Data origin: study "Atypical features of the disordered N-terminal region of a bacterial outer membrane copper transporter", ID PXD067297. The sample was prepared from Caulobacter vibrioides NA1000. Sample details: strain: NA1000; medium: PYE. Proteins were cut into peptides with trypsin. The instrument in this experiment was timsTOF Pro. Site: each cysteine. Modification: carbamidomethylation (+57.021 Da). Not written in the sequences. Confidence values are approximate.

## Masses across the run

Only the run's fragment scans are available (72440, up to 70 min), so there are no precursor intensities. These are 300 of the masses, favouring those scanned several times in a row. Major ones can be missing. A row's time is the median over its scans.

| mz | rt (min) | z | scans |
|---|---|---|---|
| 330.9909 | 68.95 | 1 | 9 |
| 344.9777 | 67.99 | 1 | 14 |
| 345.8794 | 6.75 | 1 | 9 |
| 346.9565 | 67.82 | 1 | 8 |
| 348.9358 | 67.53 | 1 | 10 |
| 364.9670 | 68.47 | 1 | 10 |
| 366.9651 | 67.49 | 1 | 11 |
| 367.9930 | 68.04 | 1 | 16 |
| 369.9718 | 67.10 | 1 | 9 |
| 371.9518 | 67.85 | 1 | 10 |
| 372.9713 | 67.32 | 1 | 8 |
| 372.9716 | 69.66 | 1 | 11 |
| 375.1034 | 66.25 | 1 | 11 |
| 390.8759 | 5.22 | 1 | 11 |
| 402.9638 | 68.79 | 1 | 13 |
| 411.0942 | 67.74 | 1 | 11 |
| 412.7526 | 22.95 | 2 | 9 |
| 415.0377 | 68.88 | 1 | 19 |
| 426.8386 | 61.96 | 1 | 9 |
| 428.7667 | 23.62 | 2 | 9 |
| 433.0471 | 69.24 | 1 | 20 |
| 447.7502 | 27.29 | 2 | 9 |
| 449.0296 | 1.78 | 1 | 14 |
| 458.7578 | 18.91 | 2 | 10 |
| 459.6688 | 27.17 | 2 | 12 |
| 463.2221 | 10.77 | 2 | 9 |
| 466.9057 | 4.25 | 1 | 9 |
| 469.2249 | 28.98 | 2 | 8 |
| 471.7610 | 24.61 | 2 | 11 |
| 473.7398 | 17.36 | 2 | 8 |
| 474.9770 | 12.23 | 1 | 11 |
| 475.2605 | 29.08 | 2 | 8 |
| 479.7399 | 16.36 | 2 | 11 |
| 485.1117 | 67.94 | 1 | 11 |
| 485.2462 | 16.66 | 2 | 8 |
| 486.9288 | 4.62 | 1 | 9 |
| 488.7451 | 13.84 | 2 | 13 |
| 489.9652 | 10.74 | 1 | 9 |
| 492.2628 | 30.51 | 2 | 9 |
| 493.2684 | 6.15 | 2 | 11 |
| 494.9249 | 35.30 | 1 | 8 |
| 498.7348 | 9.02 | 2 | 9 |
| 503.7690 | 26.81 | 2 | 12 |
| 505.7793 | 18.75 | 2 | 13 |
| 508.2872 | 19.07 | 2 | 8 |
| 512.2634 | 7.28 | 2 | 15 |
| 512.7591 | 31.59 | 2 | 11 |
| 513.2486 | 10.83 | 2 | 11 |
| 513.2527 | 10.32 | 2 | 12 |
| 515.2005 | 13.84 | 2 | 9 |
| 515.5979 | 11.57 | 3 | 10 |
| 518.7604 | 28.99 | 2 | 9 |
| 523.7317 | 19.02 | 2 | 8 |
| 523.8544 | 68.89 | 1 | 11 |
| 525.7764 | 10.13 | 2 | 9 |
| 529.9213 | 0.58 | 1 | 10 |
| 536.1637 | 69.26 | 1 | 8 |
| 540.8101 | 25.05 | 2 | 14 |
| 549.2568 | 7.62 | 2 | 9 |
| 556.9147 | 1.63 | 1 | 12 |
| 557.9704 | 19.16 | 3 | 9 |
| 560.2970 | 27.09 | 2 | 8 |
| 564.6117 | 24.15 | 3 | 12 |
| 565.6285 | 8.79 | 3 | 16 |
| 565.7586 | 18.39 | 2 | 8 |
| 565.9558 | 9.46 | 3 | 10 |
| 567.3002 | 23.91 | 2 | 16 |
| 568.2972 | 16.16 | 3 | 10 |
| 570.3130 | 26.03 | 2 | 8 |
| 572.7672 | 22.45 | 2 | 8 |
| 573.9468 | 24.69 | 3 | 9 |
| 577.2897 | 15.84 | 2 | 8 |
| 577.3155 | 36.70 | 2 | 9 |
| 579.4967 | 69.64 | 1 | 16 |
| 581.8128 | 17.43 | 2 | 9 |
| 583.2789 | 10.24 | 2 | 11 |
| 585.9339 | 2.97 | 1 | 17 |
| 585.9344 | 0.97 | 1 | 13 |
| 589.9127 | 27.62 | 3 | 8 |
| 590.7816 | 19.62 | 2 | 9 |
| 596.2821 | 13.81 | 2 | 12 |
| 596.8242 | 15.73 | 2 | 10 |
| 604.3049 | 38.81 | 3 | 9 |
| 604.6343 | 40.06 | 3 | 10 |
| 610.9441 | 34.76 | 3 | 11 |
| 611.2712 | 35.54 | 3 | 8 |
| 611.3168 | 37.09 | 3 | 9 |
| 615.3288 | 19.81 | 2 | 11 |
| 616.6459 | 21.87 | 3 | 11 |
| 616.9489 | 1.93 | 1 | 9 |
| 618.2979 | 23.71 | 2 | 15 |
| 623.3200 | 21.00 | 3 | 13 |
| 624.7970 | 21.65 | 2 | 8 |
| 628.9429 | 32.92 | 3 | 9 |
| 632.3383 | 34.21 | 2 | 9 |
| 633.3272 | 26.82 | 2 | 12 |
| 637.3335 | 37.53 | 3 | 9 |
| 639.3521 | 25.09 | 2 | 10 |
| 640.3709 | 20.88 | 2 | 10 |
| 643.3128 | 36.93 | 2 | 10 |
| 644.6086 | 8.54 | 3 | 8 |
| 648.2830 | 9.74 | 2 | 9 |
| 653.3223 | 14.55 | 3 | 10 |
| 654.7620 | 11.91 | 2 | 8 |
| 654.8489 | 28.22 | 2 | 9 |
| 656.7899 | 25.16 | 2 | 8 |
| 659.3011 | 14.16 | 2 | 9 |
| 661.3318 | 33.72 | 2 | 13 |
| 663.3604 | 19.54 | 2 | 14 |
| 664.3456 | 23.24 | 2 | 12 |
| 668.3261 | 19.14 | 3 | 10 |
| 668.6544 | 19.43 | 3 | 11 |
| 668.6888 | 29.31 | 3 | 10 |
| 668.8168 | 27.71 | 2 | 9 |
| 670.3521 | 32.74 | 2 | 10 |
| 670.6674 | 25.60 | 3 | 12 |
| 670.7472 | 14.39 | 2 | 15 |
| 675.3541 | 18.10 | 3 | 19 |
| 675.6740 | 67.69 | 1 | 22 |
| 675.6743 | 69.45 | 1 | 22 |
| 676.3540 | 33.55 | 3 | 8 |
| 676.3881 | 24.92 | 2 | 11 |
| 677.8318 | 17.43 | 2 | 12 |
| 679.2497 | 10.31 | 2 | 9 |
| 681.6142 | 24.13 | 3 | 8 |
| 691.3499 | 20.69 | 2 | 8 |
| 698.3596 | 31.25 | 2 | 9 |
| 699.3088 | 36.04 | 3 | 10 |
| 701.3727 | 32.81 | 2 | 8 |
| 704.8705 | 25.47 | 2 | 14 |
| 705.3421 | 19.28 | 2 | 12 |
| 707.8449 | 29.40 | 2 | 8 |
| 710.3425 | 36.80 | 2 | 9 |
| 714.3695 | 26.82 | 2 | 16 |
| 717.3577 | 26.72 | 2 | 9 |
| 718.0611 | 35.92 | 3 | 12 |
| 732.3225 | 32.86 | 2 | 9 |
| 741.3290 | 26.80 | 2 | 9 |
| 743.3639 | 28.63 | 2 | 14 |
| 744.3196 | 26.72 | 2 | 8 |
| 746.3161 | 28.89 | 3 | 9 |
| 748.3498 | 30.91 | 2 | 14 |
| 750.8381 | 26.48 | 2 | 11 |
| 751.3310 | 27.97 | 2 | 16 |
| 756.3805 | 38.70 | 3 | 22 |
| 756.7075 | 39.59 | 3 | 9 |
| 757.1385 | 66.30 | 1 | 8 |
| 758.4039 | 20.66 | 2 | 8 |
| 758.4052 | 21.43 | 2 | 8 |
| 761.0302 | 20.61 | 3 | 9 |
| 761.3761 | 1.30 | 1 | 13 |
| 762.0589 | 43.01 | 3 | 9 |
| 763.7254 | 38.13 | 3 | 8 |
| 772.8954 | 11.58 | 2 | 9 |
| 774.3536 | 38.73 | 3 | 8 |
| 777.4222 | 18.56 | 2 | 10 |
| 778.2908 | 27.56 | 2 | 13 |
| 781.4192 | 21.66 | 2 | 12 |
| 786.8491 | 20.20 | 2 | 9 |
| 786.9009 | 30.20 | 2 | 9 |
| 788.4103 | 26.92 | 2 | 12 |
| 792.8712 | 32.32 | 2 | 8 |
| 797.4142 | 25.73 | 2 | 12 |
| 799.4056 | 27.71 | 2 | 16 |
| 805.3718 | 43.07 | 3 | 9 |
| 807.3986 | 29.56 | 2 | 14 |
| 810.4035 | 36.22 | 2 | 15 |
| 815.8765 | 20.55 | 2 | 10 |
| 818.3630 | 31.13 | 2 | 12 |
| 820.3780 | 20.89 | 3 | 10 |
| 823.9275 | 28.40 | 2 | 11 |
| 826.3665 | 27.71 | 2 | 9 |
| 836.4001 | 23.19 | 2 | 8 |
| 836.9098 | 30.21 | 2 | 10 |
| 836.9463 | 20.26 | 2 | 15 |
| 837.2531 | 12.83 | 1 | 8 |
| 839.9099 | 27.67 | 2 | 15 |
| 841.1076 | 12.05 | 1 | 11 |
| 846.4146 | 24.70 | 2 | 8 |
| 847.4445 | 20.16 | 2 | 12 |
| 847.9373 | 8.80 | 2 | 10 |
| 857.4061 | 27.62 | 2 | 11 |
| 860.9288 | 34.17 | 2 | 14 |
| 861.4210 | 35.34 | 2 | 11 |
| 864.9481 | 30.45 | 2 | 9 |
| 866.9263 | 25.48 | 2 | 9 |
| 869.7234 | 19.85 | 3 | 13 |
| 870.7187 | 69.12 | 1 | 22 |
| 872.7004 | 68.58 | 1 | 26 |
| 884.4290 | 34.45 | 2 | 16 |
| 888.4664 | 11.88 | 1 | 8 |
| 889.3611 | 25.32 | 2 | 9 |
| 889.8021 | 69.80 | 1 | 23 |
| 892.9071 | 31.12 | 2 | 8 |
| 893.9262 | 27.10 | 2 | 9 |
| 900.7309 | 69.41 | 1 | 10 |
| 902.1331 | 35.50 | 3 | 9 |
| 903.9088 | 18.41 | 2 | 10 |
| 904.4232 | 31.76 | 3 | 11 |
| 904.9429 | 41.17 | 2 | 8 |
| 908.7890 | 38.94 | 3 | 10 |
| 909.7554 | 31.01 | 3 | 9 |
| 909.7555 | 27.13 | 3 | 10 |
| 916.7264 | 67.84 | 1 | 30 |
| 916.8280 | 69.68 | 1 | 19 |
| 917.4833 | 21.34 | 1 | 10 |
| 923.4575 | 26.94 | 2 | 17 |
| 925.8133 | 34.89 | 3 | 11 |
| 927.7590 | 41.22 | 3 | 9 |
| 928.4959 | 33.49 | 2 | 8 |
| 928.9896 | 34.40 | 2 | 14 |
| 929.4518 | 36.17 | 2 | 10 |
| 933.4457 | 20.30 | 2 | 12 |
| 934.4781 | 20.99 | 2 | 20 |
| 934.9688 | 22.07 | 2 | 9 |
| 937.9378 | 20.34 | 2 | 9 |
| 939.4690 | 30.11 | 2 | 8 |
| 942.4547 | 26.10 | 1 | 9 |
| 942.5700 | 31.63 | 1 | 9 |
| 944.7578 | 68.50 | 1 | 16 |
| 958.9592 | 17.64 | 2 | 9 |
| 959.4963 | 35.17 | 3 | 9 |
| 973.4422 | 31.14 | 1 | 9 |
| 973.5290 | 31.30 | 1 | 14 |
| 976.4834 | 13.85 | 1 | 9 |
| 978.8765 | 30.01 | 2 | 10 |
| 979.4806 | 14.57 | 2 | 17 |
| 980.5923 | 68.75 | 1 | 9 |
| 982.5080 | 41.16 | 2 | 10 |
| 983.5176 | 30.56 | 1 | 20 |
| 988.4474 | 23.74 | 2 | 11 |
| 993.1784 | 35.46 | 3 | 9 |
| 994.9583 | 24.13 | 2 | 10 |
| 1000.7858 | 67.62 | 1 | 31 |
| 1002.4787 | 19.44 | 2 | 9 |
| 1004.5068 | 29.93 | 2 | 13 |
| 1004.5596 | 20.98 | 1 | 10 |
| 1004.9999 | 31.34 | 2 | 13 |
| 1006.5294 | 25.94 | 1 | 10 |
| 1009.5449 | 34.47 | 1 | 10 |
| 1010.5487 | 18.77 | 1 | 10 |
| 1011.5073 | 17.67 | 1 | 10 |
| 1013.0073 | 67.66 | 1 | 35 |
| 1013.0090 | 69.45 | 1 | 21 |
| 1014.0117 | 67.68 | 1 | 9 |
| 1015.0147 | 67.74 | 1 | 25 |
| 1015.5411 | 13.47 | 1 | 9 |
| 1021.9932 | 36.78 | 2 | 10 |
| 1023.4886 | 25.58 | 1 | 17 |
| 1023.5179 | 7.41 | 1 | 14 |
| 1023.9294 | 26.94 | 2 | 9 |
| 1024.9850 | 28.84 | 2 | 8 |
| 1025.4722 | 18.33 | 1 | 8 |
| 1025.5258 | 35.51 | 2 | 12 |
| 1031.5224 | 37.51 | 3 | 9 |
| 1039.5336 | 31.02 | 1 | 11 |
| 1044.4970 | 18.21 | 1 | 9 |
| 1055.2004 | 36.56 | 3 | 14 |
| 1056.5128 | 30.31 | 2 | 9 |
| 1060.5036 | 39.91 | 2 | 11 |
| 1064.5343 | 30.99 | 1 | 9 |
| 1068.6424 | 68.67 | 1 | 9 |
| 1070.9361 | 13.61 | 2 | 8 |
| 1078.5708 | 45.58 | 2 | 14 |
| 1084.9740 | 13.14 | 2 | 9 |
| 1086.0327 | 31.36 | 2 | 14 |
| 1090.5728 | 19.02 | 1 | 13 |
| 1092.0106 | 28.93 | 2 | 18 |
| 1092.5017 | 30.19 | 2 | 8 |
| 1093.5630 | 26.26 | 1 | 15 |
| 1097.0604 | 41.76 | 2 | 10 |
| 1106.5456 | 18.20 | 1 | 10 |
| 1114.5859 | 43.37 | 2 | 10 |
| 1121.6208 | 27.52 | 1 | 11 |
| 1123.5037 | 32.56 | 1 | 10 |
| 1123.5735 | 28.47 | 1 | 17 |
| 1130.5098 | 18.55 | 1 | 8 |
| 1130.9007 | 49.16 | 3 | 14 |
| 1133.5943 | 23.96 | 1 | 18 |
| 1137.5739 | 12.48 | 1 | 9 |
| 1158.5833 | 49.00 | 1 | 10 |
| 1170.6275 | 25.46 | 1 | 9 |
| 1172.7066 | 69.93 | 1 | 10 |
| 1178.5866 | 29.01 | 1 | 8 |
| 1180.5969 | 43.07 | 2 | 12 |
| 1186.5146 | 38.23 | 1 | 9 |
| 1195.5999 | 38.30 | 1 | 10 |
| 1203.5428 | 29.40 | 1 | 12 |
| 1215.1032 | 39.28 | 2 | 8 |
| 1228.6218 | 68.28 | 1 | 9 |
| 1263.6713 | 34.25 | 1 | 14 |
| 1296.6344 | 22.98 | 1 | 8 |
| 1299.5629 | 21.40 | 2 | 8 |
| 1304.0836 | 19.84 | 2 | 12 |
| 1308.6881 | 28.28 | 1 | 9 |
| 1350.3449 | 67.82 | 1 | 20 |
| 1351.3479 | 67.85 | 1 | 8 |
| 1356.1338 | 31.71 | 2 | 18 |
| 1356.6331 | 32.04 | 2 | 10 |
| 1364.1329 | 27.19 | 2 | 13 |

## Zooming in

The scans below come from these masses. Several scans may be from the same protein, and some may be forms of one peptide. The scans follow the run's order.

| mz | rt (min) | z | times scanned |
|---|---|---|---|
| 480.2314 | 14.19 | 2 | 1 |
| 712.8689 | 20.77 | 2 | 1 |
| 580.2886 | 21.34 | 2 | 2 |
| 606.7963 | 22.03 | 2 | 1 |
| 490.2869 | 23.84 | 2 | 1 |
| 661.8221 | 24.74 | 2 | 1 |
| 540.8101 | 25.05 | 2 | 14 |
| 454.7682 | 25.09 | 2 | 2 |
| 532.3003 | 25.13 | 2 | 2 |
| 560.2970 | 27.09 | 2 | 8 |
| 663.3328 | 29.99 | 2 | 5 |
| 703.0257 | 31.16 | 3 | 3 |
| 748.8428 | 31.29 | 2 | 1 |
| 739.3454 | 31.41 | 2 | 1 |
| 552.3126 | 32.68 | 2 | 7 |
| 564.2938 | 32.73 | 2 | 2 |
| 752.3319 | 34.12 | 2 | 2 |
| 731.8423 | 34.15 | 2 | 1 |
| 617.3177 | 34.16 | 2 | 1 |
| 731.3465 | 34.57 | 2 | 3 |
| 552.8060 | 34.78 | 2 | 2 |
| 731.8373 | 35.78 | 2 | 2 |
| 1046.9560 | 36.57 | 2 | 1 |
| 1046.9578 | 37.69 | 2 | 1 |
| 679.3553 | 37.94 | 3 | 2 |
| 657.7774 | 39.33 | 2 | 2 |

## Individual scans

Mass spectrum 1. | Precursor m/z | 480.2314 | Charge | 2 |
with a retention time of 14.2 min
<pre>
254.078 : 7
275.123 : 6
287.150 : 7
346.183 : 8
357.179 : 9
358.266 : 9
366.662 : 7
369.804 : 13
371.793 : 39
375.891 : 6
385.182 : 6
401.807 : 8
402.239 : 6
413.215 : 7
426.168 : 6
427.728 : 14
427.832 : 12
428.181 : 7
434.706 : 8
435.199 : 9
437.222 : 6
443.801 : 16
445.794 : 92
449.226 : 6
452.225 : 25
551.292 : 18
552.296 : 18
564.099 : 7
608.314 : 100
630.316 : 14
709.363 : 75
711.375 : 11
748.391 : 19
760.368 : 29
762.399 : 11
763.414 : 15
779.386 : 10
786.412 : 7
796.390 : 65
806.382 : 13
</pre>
Candidate: YSTGVNYR (0.99)
Source protein: TonB-dependent receptor (CCNA_03248, A0A0H3CB68)
Explained peaks: y3 at 452.225, y4 at 551.292, y5 at 608.314, y6 at 709.363, y7 at 796.390, y3-NH3 at 435.199, y6-H2O++ at 346.183

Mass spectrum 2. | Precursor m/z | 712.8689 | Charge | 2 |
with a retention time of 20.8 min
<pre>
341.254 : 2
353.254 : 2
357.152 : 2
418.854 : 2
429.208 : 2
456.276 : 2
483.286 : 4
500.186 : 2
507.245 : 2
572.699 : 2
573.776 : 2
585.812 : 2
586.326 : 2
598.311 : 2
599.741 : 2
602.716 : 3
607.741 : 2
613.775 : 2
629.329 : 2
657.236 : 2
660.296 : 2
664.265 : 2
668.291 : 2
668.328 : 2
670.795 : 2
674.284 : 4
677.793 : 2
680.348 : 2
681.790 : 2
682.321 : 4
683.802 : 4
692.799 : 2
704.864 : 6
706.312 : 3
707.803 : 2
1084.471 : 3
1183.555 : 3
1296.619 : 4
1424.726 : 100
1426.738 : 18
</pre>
Candidate: KLVDADSAYDTVK (0.55)
Source protein: TonB-dependent receptor (CCNA_03248, A0A0H3CB68), if the peptide is right
Explained peaks: y10 at 1084.471, y11 at 1183.555, y12 at 1296.619, b3 at 341.254, b4 at 456.276

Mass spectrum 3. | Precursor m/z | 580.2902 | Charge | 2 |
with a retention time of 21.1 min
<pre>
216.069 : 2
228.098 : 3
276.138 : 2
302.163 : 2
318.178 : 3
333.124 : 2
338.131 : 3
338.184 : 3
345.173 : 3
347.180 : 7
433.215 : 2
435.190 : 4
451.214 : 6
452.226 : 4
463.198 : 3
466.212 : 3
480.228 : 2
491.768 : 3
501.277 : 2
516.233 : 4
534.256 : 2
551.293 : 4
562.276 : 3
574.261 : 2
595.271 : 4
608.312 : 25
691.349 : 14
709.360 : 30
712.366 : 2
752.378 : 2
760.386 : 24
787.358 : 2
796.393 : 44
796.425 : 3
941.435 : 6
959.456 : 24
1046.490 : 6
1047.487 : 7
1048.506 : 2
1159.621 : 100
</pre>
Relative to scan 1, this peptide measures about 200.12 Da heavier. The peaks in common include that scan's y3, y4, y5, y6 and y7.
Candidate: LSYSTGVNYR (0.99)
Source protein: TonB-dependent receptor (CCNA_03248, A0A0H3CB68)
Explained peaks: y2 at 338.184, y3 at 452.226, y4 at 551.293, y5 at 608.312, y6 at 709.360, y7 at 796.393, y8 at 959.456, y8++ at 480.228, y9 at 1046.490, b4 at 451.214, y6-H2O at 691.349, y8-H2O at 941.435, b4-H2O at 433.215, b5-H2O at 534.256, internal SYS at 338.131, internal STGV at 345.173, y9 isotope at 1047.487

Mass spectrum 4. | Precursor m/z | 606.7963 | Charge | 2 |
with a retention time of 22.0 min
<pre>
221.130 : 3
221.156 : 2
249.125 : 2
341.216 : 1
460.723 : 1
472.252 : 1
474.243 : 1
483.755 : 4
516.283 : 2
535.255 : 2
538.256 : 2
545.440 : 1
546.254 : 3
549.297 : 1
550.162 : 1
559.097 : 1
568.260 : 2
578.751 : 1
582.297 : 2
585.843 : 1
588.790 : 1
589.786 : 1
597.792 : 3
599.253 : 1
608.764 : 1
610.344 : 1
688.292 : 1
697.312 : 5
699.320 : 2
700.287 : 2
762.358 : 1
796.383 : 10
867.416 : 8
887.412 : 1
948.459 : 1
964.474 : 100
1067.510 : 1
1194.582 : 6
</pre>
Candidate: FTPAVDYNTGK (0.99)
Source protein: TonB-dependent receptor (CCNA_03248, A0A0H3CB68)
Explained peaks: y5 at 582.297, y6 at 697.312, y7 at 796.383, y8 at 867.416, y9 at 964.474, b2 at 249.125, b5 at 516.283, a2 at 221.130, precursor-H2O++ at 597.792, internal PAVDY at 546.254

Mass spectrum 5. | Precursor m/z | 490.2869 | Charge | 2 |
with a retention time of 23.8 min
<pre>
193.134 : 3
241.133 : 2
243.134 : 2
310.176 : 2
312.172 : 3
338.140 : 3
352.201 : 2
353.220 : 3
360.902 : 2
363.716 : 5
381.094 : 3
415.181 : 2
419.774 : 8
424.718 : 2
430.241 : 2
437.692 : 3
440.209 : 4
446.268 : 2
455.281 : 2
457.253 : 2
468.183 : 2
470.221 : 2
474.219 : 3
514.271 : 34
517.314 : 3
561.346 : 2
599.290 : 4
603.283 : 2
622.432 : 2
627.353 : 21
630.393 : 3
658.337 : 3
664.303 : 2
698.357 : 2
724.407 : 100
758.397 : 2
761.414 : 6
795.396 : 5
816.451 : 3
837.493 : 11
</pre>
Candidate: AALPLGQPGR (0.99)
Source protein: TonB-dependent receptor (CCNA_03248, A0A0H3CB68)
Explained peaks: y4 at 457.253, y5 at 514.271, y6 at 627.353, y7 at 724.407, y8 at 837.493, b4 at 353.220, y3-NH3 at 312.172

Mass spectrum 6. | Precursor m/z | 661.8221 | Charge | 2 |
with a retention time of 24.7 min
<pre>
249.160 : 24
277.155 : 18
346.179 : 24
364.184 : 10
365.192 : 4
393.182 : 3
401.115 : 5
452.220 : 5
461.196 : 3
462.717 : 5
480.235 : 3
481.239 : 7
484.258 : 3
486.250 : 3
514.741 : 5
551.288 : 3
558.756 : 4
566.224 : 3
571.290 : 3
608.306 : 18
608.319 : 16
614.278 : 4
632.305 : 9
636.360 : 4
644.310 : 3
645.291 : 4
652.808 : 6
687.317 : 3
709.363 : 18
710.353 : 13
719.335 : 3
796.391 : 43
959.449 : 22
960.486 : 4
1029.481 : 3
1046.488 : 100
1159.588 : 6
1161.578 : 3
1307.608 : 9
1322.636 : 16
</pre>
Against scan 3, the neutral mass is about 163.06 Da heavier. Recurring here: that scan's y3, y4, y5, y6, y7, y8, y8++ and y9. Moved by the same mass: that scan's b4 to 614.278 (b5 here).
Candidate: YLSYSTGVNYR (0.99)
Source protein: TonB-dependent receptor (CCNA_03248, A0A0H3CB68)
Explained peaks: y3 at 452.220, y4 at 551.288, y5 at 608.319, y6 at 709.363, y7 at 796.391, y8 at 959.449, y8++ at 480.235, y9 at 1046.488, y10 at 1159.588, b2 at 277.155, b3 at 364.184, b5 at 614.278, y9-NH3 at 1029.481, y9-H2O++ at 514.741, y10-H2O++ at 571.290, b3-H2O at 346.179, a2 at 249.160, precursor-H2O++ at 652.808, precursor at 1322.636

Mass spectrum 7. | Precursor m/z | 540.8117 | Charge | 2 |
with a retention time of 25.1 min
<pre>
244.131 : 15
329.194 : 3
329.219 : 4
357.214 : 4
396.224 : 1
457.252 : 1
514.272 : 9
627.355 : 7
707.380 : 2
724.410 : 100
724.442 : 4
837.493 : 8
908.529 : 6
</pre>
Against scan 5, the neutral mass is about 101.05 Da heavier. Recurring here: that scan's y4, y5, y6, y7 and y8.
Candidate: TAALPLGQPGR (0.99)
Source protein: TonB-dependent receptor (CCNA_03248, A0A0H3CB68)
Explained peaks: y3 at 329.194, y4 at 457.252, y5 at 514.272, y6 at 627.355, y7 at 724.410, y8 at 837.493, y9 at 908.529, b3 at 244.131, b4 at 357.214, y7-NH3 at 707.380, a4 at 329.219, internal PLGQ at 396.224

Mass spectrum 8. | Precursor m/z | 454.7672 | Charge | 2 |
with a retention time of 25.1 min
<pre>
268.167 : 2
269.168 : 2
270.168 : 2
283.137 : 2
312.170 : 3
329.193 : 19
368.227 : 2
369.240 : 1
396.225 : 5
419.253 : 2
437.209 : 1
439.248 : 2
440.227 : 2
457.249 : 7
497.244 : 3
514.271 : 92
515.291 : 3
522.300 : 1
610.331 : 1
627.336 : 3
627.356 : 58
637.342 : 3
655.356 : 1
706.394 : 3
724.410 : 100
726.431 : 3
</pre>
Relative to scan 5, this peptide measures about 71.04 Da lighter. The peaks in common include scan 5's y4, y5, y6 and y7.
Candidate: ALPLGQPGR (0.99)
Source protein: TonB-dependent receptor (CCNA_03248, A0A0H3CB68)
Explained peaks: y3 at 329.193, y4 at 457.249, y5 at 514.271, y6 at 627.356, y7 at 724.410, y8++ at 419.253, y3-NH3 at 312.170, y4-NH3 at 440.227, y5-NH3 at 497.244, y6-NH3 at 610.331, internal PLG at 268.167, internal PLGQ at 396.225

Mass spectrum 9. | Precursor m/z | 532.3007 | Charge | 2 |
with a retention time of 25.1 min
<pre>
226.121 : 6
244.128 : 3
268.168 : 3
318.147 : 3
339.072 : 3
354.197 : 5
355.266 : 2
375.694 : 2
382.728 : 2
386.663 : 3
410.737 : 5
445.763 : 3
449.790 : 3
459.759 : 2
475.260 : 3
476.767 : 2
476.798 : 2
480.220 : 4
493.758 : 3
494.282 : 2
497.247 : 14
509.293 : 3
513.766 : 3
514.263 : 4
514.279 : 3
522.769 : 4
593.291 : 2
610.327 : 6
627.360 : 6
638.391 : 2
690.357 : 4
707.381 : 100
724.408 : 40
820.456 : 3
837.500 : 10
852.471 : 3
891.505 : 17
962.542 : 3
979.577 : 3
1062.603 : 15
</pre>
Candidate: unassigned

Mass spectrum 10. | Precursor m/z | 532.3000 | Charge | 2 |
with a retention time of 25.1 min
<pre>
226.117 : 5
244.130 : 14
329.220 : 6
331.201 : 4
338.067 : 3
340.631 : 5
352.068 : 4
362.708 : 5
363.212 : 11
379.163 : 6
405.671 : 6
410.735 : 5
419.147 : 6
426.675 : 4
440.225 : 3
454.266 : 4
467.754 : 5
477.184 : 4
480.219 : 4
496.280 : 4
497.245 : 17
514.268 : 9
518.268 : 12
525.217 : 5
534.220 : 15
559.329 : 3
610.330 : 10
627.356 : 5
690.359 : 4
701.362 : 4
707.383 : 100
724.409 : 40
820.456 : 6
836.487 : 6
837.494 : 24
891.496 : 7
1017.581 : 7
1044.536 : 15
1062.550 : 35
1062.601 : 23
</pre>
Candidate: not identified

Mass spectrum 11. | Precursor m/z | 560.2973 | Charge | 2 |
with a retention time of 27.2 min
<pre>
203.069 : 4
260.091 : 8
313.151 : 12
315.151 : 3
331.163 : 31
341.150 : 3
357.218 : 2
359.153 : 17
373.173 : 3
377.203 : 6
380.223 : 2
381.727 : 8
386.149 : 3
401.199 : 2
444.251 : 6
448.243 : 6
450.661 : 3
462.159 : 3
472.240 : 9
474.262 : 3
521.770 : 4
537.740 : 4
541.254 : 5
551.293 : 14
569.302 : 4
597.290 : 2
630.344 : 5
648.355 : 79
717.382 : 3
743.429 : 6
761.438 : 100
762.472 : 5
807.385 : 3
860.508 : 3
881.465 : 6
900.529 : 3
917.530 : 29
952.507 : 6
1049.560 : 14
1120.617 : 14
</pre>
Candidate: SDGVISLAETK (0.99)
Source protein: TonB-dependent receptor (CCNA_03248, A0A0H3CB68)
Explained peaks: y3 at 377.203, y4 at 448.243, y6 at 648.355, y7 at 761.438, y8 at 860.508, y9 at 917.530, b2 at 203.069, b3 at 260.091, b4 at 359.153, b5 at 472.240, y6-H2O at 630.344, y7-H2O at 743.429, b4-H2O at 341.150, b6-H2O at 541.254, a4 at 331.163, precursor-H2O++ at 551.293

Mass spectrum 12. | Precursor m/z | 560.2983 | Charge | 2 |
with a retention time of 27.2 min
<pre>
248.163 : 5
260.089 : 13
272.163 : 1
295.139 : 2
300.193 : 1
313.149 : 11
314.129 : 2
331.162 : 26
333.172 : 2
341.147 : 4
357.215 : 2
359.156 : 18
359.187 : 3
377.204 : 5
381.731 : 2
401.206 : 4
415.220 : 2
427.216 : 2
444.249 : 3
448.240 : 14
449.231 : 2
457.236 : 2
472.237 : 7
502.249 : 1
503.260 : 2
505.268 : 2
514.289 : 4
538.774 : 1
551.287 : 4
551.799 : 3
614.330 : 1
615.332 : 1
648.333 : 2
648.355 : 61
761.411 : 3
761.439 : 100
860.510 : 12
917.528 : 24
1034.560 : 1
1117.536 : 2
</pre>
Same precursor as scan 11 and at about the same time. Recurring here: scan 11's b4, b5, y3, y4, y6, y7, y8 and y9.
Candidate: SDGVISLAETK (0.99)
Source protein: TonB-dependent receptor (CCNA_03248, A0A0H3CB68)
Explained peaks: y2 at 248.163, y3 at 377.204, y4 at 448.240, y6 at 648.355, y7 at 761.439, y8 at 860.510, y9 at 917.528, b3 at 260.089, b4 at 359.156, b5 at 472.237, y3-H2O at 359.187, y5-H2O++ at 272.163, b4-H2O at 341.147, a4 at 331.162, a5 at 444.249, precursor-H2O++ at 551.287, internal VIS at 300.193, internal GVIS at 357.215, internal SLAE at 401.206, internal LAET at 415.220

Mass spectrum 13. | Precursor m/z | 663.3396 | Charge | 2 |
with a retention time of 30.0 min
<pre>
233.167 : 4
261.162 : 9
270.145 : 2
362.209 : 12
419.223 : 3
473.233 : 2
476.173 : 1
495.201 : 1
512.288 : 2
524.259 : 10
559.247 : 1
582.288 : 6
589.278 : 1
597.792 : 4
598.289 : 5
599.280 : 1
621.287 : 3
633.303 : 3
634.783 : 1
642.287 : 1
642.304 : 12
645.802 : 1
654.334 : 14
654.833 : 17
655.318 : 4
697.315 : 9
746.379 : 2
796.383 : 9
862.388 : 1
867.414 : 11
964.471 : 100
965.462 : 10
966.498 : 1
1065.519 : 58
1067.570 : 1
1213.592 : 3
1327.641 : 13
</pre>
Against scan 4, the neutral mass is about 113.09 Da heavier. Recurring here: that scan's y5, y6, y7, y8 and y9. Moved by the same mass: scan 4's b2 to 362.209 (b3 here).
Candidate: LFTPAVDYNTGK (0.99)
Source protein: TonB-dependent receptor (CCNA_03248, A0A0H3CB68)
Explained peaks: y4 at 419.223, y5 at 582.288, y6 at 697.315, y7 at 796.383, y8 at 867.414, y9 at 964.471, y10 at 1065.519, b2 at 261.162, b3 at 362.209, y10-H2O++ at 524.259, y11-H2O++ at 597.792, y11-NH3++ at 598.289, b5-H2O at 512.288, a2 at 233.167, precursor-H2O++ at 654.334, precursor-NH3++ at 654.833, internal TPA at 270.145

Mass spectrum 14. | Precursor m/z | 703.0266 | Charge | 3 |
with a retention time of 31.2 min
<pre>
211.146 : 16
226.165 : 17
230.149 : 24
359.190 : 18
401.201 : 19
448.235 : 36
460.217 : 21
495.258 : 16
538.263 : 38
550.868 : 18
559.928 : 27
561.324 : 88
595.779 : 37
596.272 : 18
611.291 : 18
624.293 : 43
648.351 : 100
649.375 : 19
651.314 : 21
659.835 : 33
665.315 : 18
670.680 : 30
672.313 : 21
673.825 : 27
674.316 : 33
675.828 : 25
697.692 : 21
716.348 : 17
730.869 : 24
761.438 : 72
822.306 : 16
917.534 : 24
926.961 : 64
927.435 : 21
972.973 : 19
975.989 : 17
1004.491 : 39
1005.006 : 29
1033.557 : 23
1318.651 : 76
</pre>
Relative to scan 12, the neutral mass is about 987.48 Da heavier. The peaks in common include scan 12's y4, y6, y7 and y9.
Candidate: VGVISRDM[+15.9949]NSDGVISLAETK (0.90)
Source protein: TonB-dependent receptor (CCNA_03248, A0A0H3CB68)
Explained peaks: y4 at 448.235, y5 at 561.324, y6 at 648.351, y7 at 761.438, y9 at 917.534, y18++ at 975.989, y19++ at 1004.491, b10++ at 538.263, b11++ at 595.779, b12++ at 624.293, b13++ at 673.825, y2-H2O at 230.149, y3-H2O at 359.190, b13-NH3++ at 665.315, internal SLAE at 401.201

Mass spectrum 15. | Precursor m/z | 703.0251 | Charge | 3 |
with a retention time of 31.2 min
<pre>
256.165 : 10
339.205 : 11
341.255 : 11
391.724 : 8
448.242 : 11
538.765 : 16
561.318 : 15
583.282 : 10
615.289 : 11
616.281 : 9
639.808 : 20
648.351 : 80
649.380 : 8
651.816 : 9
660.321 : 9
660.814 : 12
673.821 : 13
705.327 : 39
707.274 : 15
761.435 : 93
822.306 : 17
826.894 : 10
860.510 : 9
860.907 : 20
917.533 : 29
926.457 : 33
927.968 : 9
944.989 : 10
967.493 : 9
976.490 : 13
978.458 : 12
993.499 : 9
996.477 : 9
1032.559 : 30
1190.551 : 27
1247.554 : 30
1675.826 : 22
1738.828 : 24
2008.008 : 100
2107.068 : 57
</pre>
Same precursor as scan 14 and at about the same time. Shared peaks include scan 14's b13++, y4, y5, y6, y7 and y9.
Candidate: VGVISRDM[+15.9949]NSDGVISLAETK (0.99)
Source protein: TonB-dependent receptor (CCNA_03248, A0A0H3CB68)
Explained peaks: y4 at 448.242, y5 at 561.318, y6 at 648.351, y7 at 761.435, y8 at 860.510, y9 at 917.533, y10 at 1032.559, y16 at 1738.828, y17++ at 926.457, y19 at 2008.008, b3 at 256.165, b11 at 1190.551, b12 at 1247.554, b13++ at 673.821, y16-H2O++ at 860.907, y18-NH3++ at 967.493, b12-H2O++ at 615.289, precursor at 2107.068

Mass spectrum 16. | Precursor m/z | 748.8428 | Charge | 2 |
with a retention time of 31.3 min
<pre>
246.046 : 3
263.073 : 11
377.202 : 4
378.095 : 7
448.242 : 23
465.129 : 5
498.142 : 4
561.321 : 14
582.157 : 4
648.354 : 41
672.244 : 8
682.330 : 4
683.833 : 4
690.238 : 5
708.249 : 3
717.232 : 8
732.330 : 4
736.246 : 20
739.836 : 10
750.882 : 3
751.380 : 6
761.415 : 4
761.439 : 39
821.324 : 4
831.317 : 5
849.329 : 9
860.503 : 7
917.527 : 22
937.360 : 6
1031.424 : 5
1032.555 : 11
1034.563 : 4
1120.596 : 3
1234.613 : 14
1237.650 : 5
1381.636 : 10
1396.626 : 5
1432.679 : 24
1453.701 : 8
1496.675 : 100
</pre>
Compared with scan 15, this peptide measures about 610.38 Da lighter. Recurring here: scan 15's y4, y5, y6, y7, y8, y9 and y10.
Candidate: DM[+15.9949]N[+0.9840]SDGVISLAETK (0.99)
Source protein: TonB-dependent receptor (CCNA_03248, A0A0H3CB68)
Explained peaks: y3 at 377.202, y4 at 448.242, y5 at 561.321, y6 at 648.354, y7 at 761.439, y8 at 860.503, y9 at 917.527, y10 at 1032.555, y12 at 1234.613, y13 at 1381.636, b3 at 378.095, b4 at 465.129, b7 at 736.246, b8 at 849.329, y13-H2O++ at 682.330, b7-CH4SO at 672.244, b8-H2O at 831.317, b10-H2O at 1031.424, a7 at 708.249, precursor-H2O++ at 739.836, precursor at 1496.675

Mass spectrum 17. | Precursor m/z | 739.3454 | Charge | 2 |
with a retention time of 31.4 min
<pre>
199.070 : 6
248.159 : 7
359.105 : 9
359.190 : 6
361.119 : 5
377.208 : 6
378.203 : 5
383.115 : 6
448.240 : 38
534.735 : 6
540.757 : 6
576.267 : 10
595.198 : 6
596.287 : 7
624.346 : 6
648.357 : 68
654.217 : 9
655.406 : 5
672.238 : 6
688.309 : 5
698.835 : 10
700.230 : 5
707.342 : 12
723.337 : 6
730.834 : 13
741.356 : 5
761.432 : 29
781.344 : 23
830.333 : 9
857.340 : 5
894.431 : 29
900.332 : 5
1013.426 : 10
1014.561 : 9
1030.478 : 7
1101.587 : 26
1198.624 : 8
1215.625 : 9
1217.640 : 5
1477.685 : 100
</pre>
Compared with scan 16, the neutral mass is about 18.99 Da lighter. Shared peaks include scan 16's y3, y4, y6 and y7. Shifted by that mass: that scan's b8 to 830.333, y12 to 1215.625.
Candidate: DM[+15.9949]NSD[-18.0106]GVISLAETK (0.75); else DM[+15.9949]NS[-18.0106]DGVISLAETK (0.10)
Positional isomers that this scan does not fully resolve.
Source protein: TonB-dependent receptor (CCNA_03248, A0A0H3CB68)
Explained peaks (top candidate): y2 at 248.159, y3 at 377.208, y4 at 448.240, y6 at 648.357, y7 at 761.432, y10 at 1014.561, y11 at 1101.587, y12 at 1215.625, b8 at 830.333, y3-H2O at 359.190, b2-CH4SO at 199.070, b3-H2O at 359.105, b7-NH3 at 700.230, b9-NH3 at 900.332, b10-NH3 at 1013.426, precursor-NH3++ at 730.834, precursor at 1477.685

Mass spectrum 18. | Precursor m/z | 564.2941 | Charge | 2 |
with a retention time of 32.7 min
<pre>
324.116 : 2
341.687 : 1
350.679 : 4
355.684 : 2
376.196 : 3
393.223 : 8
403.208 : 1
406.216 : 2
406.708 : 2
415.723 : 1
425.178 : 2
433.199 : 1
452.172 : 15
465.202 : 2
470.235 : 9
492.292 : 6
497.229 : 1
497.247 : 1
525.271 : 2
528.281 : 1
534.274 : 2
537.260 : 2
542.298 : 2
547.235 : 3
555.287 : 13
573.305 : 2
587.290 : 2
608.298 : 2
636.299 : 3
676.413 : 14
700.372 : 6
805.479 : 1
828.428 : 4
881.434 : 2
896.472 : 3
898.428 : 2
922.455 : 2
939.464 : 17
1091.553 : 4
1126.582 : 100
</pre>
Candidate: VAEQLAVFAR with an aluminium ion in place of three protons (+23.958 Da) (unlocalised) (0.40)
Source protein: TonB-dependent receptor (CCNA_03248, A0A0H3CB68), if the peptide is right
Explained peaks: y3 at 393.223, y4 at 492.292, y6 at 676.413, b3 at 324.116, b4 at 452.172, b6 at 636.299, y3-NH3 at 376.196, y8-H2O at 939.464, y8-H2O++ at 470.235, a6 at 608.298, precursor-H2O++ at 555.287

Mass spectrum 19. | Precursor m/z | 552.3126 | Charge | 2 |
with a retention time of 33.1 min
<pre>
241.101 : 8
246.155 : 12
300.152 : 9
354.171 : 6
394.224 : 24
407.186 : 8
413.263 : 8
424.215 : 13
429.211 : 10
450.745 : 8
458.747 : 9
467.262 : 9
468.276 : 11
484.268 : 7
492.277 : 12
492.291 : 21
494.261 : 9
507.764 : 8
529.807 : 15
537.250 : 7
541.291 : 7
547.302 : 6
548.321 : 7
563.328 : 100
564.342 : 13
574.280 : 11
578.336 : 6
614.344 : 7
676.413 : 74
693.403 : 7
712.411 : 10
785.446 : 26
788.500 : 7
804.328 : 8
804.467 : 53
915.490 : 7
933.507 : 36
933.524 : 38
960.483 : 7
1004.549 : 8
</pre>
Candidate: VAEQLAVFAR (0.99)
Source protein: TonB-dependent receptor (CCNA_03248, A0A0H3CB68)
Explained peaks: y2 at 246.155, y4 at 492.291, y5 at 563.328, y6 at 676.413, y7 at 804.467, y8 at 933.507, y8++ at 467.262, y9 at 1004.549, b3 at 300.152, b5 at 541.291, y7-NH3++ at 394.224, y8-H2O at 915.490, y8-NH3++ at 458.747, y9-NH3++ at 494.261, b7-H2O at 693.403

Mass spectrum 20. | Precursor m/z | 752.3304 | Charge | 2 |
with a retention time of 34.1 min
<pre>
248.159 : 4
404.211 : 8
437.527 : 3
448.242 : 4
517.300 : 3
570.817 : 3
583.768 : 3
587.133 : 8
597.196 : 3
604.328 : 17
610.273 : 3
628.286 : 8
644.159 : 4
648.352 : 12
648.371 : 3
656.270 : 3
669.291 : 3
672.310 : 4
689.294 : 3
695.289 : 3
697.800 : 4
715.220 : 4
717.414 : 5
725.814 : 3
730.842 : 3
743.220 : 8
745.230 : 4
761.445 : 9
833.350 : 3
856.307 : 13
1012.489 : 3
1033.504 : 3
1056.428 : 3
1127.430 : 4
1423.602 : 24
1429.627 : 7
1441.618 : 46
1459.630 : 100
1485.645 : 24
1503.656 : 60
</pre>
Candidate: DMNSDGVISLAETK with an aluminium ion in place of three protons (+23.958 Da); the site is not settled (0.40)
Source protein: TonB-dependent receptor (CCNA_03248, A0A0H3CB68), if the peptide is right
Explained peaks: y2 at 248.159, y4 at 448.242, y6 at 648.352, y7 at 761.445, b5 at 587.133, b6 at 644.159, b7 at 743.220, b8 at 856.307, b10 at 1056.428, precursor at 1503.656

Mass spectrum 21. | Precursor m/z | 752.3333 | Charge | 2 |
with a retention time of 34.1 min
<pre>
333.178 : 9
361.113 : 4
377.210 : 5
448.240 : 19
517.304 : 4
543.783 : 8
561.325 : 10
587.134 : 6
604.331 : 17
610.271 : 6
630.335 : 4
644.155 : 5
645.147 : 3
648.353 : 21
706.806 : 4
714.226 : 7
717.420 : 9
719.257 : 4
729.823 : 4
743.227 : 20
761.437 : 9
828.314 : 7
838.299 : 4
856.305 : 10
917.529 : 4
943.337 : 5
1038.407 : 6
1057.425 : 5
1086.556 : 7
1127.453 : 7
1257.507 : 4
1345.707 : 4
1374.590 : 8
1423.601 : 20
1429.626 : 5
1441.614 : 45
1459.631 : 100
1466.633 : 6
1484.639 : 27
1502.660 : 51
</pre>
Relative to scan 12, this peptide measures about 384.07 Da heavier. The peaks in common include that scan's y3, y4, y6, y7 and y9. Moved by the same mass: that scan's b3 to 644.155 (b6 here), b4 to 743.227 (b7 here), b5 to 856.305 (b8 here).
Candidate: DMNSDGVISLAETK and an aluminium ion in place of three protons (+23.958 Da), position not fixed by the fragments (0.90)
Source protein: TonB-dependent receptor (CCNA_03248, A0A0H3CB68)
Explained peaks: y3 at 377.210, y4 at 448.240, y5 at 561.325, y6 at 648.353, y7 at 761.437, y9 at 917.529, b3 at 361.113, b5 at 587.134, b6 at 644.155, b7 at 743.227, b8 at 856.305, b9 at 943.337, b11 at 1127.453, y6-H2O at 630.335, b8-H2O at 838.299, b10-H2O at 1038.407, a8 at 828.314

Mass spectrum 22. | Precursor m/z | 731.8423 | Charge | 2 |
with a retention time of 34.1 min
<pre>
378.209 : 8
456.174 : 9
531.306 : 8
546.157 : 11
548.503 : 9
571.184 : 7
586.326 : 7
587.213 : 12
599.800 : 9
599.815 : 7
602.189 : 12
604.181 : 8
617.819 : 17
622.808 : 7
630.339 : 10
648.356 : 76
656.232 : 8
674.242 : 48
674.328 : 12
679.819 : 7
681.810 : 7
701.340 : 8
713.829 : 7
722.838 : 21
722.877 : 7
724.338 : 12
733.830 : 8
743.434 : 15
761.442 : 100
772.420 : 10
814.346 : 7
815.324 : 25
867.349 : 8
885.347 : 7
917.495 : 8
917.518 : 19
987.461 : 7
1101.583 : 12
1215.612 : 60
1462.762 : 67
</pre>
Candidate: DMN[-17.0265]SDGVISLAETK (0.35)
Source protein: TonB-dependent receptor (CCNA_03248, A0A0H3CB68), if the peptide is right
Explained peaks: y6 at 648.356, y7 at 761.442, y13++ at 674.328, b5 at 546.157, b8 at 815.324, y6-H2O at 630.339, y7-H2O at 743.434, y11-H2O at 1101.583, y12-H2O++ at 599.800, precursor-H2O++ at 722.838

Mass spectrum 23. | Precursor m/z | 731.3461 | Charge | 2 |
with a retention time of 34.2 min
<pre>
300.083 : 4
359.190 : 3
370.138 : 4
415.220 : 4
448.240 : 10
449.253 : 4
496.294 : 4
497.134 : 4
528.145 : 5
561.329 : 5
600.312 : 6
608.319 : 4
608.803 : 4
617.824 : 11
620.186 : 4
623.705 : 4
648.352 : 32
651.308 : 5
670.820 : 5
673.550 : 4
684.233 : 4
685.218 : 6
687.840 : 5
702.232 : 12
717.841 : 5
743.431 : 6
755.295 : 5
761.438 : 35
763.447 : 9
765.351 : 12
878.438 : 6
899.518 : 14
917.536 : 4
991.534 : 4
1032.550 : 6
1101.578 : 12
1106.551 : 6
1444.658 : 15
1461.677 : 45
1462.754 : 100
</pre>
Relative to scan 21, this peptide measures about 41.97 Da lighter. The peaks in common include scan 21's y4, y5, y6, y7 and y9.
Candidate: DMNS[-18.0106]DGVISLAETK (0.80); else DMNSD[-18.0106]GVISLAETK (0.05)
Positional isomers that this scan does not fully resolve.
Source protein: TonB-dependent receptor (CCNA_03248, A0A0H3CB68)
Explained peaks (top candidate): y4 at 448.240, y5 at 561.329, y6 at 648.352, y7 at 761.438, y9 at 917.536, y10 at 1032.550, y11 at 1101.578, y12++ at 608.319, y3-H2O at 359.190, y7-H2O at 743.431, y9-H2O at 899.518, b5-NH3 at 528.145, b7-NH3 at 684.233, internal LAET at 415.220

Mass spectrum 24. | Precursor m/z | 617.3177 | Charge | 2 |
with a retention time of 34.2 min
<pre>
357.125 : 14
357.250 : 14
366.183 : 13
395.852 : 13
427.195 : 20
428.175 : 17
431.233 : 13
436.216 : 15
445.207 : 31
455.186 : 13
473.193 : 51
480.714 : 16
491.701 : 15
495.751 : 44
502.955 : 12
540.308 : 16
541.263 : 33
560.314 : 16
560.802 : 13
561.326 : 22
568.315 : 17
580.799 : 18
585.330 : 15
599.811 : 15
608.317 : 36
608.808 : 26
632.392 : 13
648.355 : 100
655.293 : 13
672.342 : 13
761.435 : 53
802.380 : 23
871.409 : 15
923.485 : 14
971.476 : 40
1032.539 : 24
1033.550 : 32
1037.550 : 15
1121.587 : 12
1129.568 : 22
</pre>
Relative to scan 12, this peptide measures about 114.04 Da heavier. Shared peaks include that scan's y6 and y7. Shifted by that mass: that scan's b4 to 473.193 (b5 here).
Candidate: NSDGVISLAETK (0.75)
Source protein: TonB-dependent receptor (CCNA_03248, A0A0H3CB68), if the peptide is right
Explained peaks: y5 at 561.326, y6 at 648.355, y7 at 761.435, y10 at 1032.539, b5 at 473.193, b5-H2O at 455.186, b7-H2O at 655.293, precursor-H2O++ at 608.317, precursor-NH3++ at 608.808

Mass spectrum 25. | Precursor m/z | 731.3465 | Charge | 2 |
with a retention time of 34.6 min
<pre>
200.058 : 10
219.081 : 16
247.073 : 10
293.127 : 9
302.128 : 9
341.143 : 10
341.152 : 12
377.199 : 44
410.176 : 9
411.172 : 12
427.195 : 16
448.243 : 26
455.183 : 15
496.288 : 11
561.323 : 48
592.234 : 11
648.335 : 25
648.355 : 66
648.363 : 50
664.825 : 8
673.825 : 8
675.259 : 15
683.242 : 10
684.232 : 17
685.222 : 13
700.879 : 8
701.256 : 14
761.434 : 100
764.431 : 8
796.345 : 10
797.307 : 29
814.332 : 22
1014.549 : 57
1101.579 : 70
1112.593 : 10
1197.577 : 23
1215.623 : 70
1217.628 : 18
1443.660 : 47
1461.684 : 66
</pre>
Relative to scan 21, the neutral mass is about 41.97 Da lighter. The peaks in common include that scan's y4, y5, y6 and y7. Shifted by that mass: that scan's b7 to 701.256, b8 to 814.332.
Candidate: DMNSD[-18.0106]GVISLAETK (0.85)
Source protein: TonB-dependent receptor (CCNA_03248, A0A0H3CB68)
Explained peaks: y3 at 377.199, y4 at 448.243, y5 at 561.323, y6 at 648.355, y7 at 761.434, y10 at 1014.549, y11 at 1101.579, y12 at 1215.623, y13++ at 673.825, b2 at 247.073, b7 at 701.256, b8 at 814.332, y13-H2O++ at 664.825, b7-H2O at 683.242, b7-NH3 at 684.232, b8-H2O at 796.345, b8-NH3 at 797.307, a2 at 219.081, precursor at 1461.684, internal SD[-18.0106]GV at 341.143

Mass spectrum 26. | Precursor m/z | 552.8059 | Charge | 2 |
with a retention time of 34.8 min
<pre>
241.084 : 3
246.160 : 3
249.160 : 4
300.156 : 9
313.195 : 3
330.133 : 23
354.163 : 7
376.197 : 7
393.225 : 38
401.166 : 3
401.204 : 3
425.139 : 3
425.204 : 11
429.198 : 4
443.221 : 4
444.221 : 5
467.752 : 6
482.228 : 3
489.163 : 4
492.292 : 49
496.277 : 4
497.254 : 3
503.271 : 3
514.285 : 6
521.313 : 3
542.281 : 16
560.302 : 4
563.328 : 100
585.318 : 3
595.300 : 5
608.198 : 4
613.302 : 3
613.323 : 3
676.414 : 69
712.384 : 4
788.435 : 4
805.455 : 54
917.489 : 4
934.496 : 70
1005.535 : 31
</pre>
Candidate: VAEELAVFAR (0.99)
Source protein: TonB-dependent receptor (CCNA_03248, A0A0H3CB68) (or a close relative)
Explained peaks: y3 at 393.225, y4 at 492.292, y5 at 563.328, y6 at 676.414, y7 at 805.455, y8 at 934.496, y8++ at 467.752, y9 at 1005.535, y9++ at 503.271, b3 at 300.156, b4 at 429.198, b5 at 542.281, b6 at 613.323, b7 at 712.384, y3-NH3 at 376.197, y7-NH3 at 788.435, a4 at 401.204, a5 at 514.285

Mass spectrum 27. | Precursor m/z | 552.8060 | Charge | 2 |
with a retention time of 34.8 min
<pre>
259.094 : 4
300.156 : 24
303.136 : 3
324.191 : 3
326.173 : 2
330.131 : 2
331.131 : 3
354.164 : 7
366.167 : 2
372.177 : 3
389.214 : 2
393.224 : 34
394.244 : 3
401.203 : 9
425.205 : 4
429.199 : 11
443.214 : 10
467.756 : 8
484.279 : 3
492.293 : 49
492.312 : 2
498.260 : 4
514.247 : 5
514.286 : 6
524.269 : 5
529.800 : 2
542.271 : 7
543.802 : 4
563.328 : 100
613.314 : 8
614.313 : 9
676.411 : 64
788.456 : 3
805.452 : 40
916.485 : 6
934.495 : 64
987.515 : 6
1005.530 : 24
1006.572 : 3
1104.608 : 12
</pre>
The same precursor as scan 26 and at about the same time. Shared peaks include that scan's y3, y4, y5, y6, y7, y8, y8++ and y9.
Candidate: VAEELAVFAR (0.99)
Source protein: TonB-dependent receptor (CCNA_03248, A0A0H3CB68) (or a close relative)
Explained peaks: y3 at 393.224, y4 at 492.293, y5 at 563.328, y6 at 676.411, y7 at 805.452, y8 at 934.495, y8++ at 467.756, y9 at 1005.530, b3 at 300.156, b4 at 429.199, b6 at 613.314, y8-H2O at 916.485, y9-H2O at 987.515, b5-H2O at 524.269, a4 at 401.203, precursor-H2O++ at 543.802, precursor at 1104.608, internal AEE at 330.131, internal EEL-H2O at 354.164, internal EEL at 372.177, internal AVFA at 389.214, internal AEEL at 443.214

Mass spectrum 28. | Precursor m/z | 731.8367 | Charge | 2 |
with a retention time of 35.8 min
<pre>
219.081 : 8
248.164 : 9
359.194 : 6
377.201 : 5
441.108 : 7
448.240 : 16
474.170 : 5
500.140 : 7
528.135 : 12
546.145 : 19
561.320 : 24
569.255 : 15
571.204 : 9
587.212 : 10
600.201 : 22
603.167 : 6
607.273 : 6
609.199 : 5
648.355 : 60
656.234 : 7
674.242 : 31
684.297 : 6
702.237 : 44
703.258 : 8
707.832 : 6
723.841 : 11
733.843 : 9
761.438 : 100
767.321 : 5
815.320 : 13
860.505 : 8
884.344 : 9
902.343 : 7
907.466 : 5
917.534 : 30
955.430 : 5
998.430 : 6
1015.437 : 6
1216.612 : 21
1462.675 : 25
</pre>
Against scan 25, the neutral mass is about 0.98 Da heavier. Recurring here: that scan's y3, y4, y5, y6 and y7. Moved by the same mass: scan 25's b7 to 702.237, b8 to 815.320, y12 to 1216.612.
Candidate: DMN[-17.0265]SDGVISLAETK (0.70)
Source protein: TonB-dependent receptor (CCNA_03248, A0A0H3CB68), if the peptide is right
Explained peaks: y2 at 248.164, y3 at 377.201, y4 at 448.240, y5 at 561.320, y6 at 648.355, y7 at 761.438, y8 at 860.505, y9 at 917.534, y12 at 1216.612, b5 at 546.145, b6 at 603.167, b7 at 702.237, b8 at 815.320, b9 at 902.343, b10 at 1015.437, y3-H2O at 359.194, b5-H2O at 528.135, b9-H2O at 884.344, a2 at 219.081, a7 at 674.242, precursor at 1462.675

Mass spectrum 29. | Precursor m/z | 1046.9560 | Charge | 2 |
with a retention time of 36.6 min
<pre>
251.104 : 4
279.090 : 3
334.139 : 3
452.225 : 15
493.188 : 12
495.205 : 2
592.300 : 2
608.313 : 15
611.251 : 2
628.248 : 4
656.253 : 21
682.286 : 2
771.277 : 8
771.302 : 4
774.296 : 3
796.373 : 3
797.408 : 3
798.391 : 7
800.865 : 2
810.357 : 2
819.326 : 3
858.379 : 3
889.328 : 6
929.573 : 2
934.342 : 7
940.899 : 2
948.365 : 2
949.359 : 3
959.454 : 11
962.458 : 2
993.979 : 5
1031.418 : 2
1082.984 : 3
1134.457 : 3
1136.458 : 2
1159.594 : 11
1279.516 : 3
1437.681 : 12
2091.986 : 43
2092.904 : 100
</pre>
Relative to scan 6, this peptide measures about 770.27 Da heavier. The peaks in common include scan 6's y3, y5 and y8. Shifted by that mass: that scan's b3 to 1134.457 (b9 here).
Candidate: VDYDYN[+0.9840]YLSYSTGVNYR (0.99)
Source protein: TonB-dependent receptor (CCNA_03248, A0A0H3CB68)
Explained peaks: y3 at 452.225, y5 at 608.313, y8 at 959.454, y13++ at 800.865, y14++ at 858.379, b4 at 493.188, b5 at 656.253, b6 at 771.277, b7 at 934.342, b9 at 1134.457, b10-H2O at 1279.516, precursor at 2092.904

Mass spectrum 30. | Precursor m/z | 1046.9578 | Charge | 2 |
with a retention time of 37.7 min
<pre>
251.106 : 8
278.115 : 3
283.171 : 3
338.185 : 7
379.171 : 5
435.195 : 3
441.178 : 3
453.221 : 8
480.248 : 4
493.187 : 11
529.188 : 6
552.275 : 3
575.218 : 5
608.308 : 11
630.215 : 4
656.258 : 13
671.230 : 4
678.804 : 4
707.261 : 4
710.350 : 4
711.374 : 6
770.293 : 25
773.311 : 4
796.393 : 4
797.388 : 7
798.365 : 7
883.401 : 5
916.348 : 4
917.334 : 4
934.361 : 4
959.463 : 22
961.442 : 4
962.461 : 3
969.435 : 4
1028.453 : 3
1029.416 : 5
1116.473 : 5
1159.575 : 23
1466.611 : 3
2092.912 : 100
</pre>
Candidate: VDYDYN[+0.9840]YLSYSTGVNYR (0.50); else VDYDYNYLSYSTGVNYR at M+1 (0.20)
The extra dalton could be deamidation or an isotope peak.
Source protein: TonB-dependent receptor (CCNA_03248, A0A0H3CB68), if the peptide is right
Explained peaks (top candidate): y2 at 338.185, y5 at 608.308, y7 at 796.393, y8 at 959.463, y10 at 1159.575, b4 at 493.187, b5 at 656.258, b7 at 934.361, y3-NH3 at 435.195, b7-H2O at 916.348, b7-NH3 at 917.334, b8-H2O at 1029.416, b9-H2O at 1116.473, precursor at 2092.912

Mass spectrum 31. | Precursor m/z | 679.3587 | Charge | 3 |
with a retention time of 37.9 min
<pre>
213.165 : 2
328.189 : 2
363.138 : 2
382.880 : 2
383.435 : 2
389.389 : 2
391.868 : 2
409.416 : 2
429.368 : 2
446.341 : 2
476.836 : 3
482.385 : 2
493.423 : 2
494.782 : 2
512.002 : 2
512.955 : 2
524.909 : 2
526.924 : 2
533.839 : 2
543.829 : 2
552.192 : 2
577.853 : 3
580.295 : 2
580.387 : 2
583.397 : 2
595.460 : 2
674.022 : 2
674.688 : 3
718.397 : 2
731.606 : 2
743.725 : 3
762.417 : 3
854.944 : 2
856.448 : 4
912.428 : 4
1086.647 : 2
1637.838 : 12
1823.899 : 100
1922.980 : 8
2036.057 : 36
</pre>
Candidate: LVDADSAYDTVKQAELGLK (0.90)
Source protein: TonB-dependent receptor (CCNA_03248, A0A0H3CB68)
Explained peaks: y10 at 1086.647, y10++ at 543.829, y13++ at 718.397, y15 at 1637.838, y16++ at 854.944, y17 at 1823.899, y18 at 1922.980, b3 at 328.189, precursor at 2036.057

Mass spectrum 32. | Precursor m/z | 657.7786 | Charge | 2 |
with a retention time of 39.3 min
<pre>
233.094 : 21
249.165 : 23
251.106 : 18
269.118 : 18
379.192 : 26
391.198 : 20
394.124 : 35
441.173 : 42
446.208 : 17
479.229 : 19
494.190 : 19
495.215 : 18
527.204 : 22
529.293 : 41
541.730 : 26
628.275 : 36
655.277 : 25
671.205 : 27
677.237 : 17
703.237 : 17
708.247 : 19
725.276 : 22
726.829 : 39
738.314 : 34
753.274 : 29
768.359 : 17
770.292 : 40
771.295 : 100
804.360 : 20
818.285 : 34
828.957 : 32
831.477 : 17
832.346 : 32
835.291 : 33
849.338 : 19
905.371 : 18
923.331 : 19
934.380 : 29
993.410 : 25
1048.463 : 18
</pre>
Candidate: VDYDYNYLSY (0.60)
Source protein: TonB-dependent receptor (CCNA_03248, A0A0H3CB68), if the peptide is right
Explained peaks: y2 at 269.118, b6 at 770.292, y2-H2O at 251.106, y6-H2O at 804.360, b6-NH3 at 753.274

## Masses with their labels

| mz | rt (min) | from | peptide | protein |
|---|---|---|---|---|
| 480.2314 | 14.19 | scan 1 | YSTGVNYR | TonB-dependent receptor (A0A0H3CB68) |
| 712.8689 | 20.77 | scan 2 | KLVDADSAYDTVK (uncertain) | TonB-dependent receptor (A0A0H3CB68), if the peptide is right |
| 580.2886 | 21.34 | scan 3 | LSYSTGVNYR | TonB-dependent receptor (A0A0H3CB68) |
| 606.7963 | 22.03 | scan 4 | FTPAVDYNTGK | TonB-dependent receptor (A0A0H3CB68) |
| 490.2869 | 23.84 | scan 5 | AALPLGQPGR | TonB-dependent receptor (A0A0H3CB68) |
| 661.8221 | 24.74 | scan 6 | YLSYSTGVNYR | TonB-dependent receptor (A0A0H3CB68) |
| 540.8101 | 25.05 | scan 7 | TAALPLGQPGR | TonB-dependent receptor (A0A0H3CB68) |
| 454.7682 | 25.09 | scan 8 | ALPLGQPGR | TonB-dependent receptor (A0A0H3CB68) |
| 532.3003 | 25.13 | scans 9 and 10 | no label | - |
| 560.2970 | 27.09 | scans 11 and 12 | SDGVISLAETK | TonB-dependent receptor (A0A0H3CB68) |
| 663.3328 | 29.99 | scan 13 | LFTPAVDYNTGK | TonB-dependent receptor (A0A0H3CB68) |
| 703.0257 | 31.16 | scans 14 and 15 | VGVISRDM[+15.9949]NSDGVISLAETK | TonB-dependent receptor (A0A0H3CB68) |
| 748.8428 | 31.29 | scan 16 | DM[+15.9949]N[+0.9840]SDGVISLAETK | TonB-dependent receptor (A0A0H3CB68) |
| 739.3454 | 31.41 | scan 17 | DM[+15.9949]NSD[-18.0106]GVISLAETK (site uncertain) | TonB-dependent receptor (A0A0H3CB68) |
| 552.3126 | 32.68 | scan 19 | VAEQLAVFAR | TonB-dependent receptor (A0A0H3CB68) |
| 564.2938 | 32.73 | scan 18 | VAEQLAVFAR plus an aluminium ion in place of three protons (+23.958 Da), site not determined (only a guess) | TonB-dependent receptor (A0A0H3CB68), if the peptide is right |
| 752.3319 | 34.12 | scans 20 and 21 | DMNSDGVISLAETK with an aluminium ion in place of three protons (+23.958 Da); the site is not settled | TonB-dependent receptor (A0A0H3CB68) |
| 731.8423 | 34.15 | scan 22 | DMN[-17.0265]SDGVISLAETK (only a guess) | TonB-dependent receptor (A0A0H3CB68), if the peptide is right |
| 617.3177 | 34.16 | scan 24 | NSDGVISLAETK (uncertain) | TonB-dependent receptor (A0A0H3CB68), if the peptide is right |
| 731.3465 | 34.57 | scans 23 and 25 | DMNSD[-18.0106]GVISLAETK | TonB-dependent receptor (A0A0H3CB68) |
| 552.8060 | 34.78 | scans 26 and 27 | VAEELAVFAR | TonB-dependent receptor (A0A0H3CB68) (or a close relative) |
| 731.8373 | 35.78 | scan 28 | DMN[-17.0265]SDGVISLAETK (uncertain) | TonB-dependent receptor (A0A0H3CB68), if the peptide is right |
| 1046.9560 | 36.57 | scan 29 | VDYDYN[+0.9840]YLSYSTGVNYR | TonB-dependent receptor (A0A0H3CB68) |
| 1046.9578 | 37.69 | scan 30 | VDYDYN[+0.9840]YLSYSTGVNYR (only a guess) | TonB-dependent receptor (A0A0H3CB68), if the peptide is right |
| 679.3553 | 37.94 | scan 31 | LVDADSAYDTVKQAELGLK | TonB-dependent receptor (A0A0H3CB68) |
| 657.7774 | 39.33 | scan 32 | VDYDYNYLSY (uncertain) | TonB-dependent receptor (A0A0H3CB68), if the peptide is right |

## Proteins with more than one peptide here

- Scans 1, 3, 4, 5, 6, 7, 8, 11, 12, 13, 14, 15, 16, 17, 19, 21, 23, 25, 26, 27, 29 and 31: 15 peptides of TonB-dependent receptor (CCNA_03248, A0A0H3CB68). These scans cover residues 547-604 and 617-647 of its 837 residues. 1 of the peptides could also come from a close relative. Scans 2, 18, 20, 22, 24, 28, 30 and 32 may belong here too.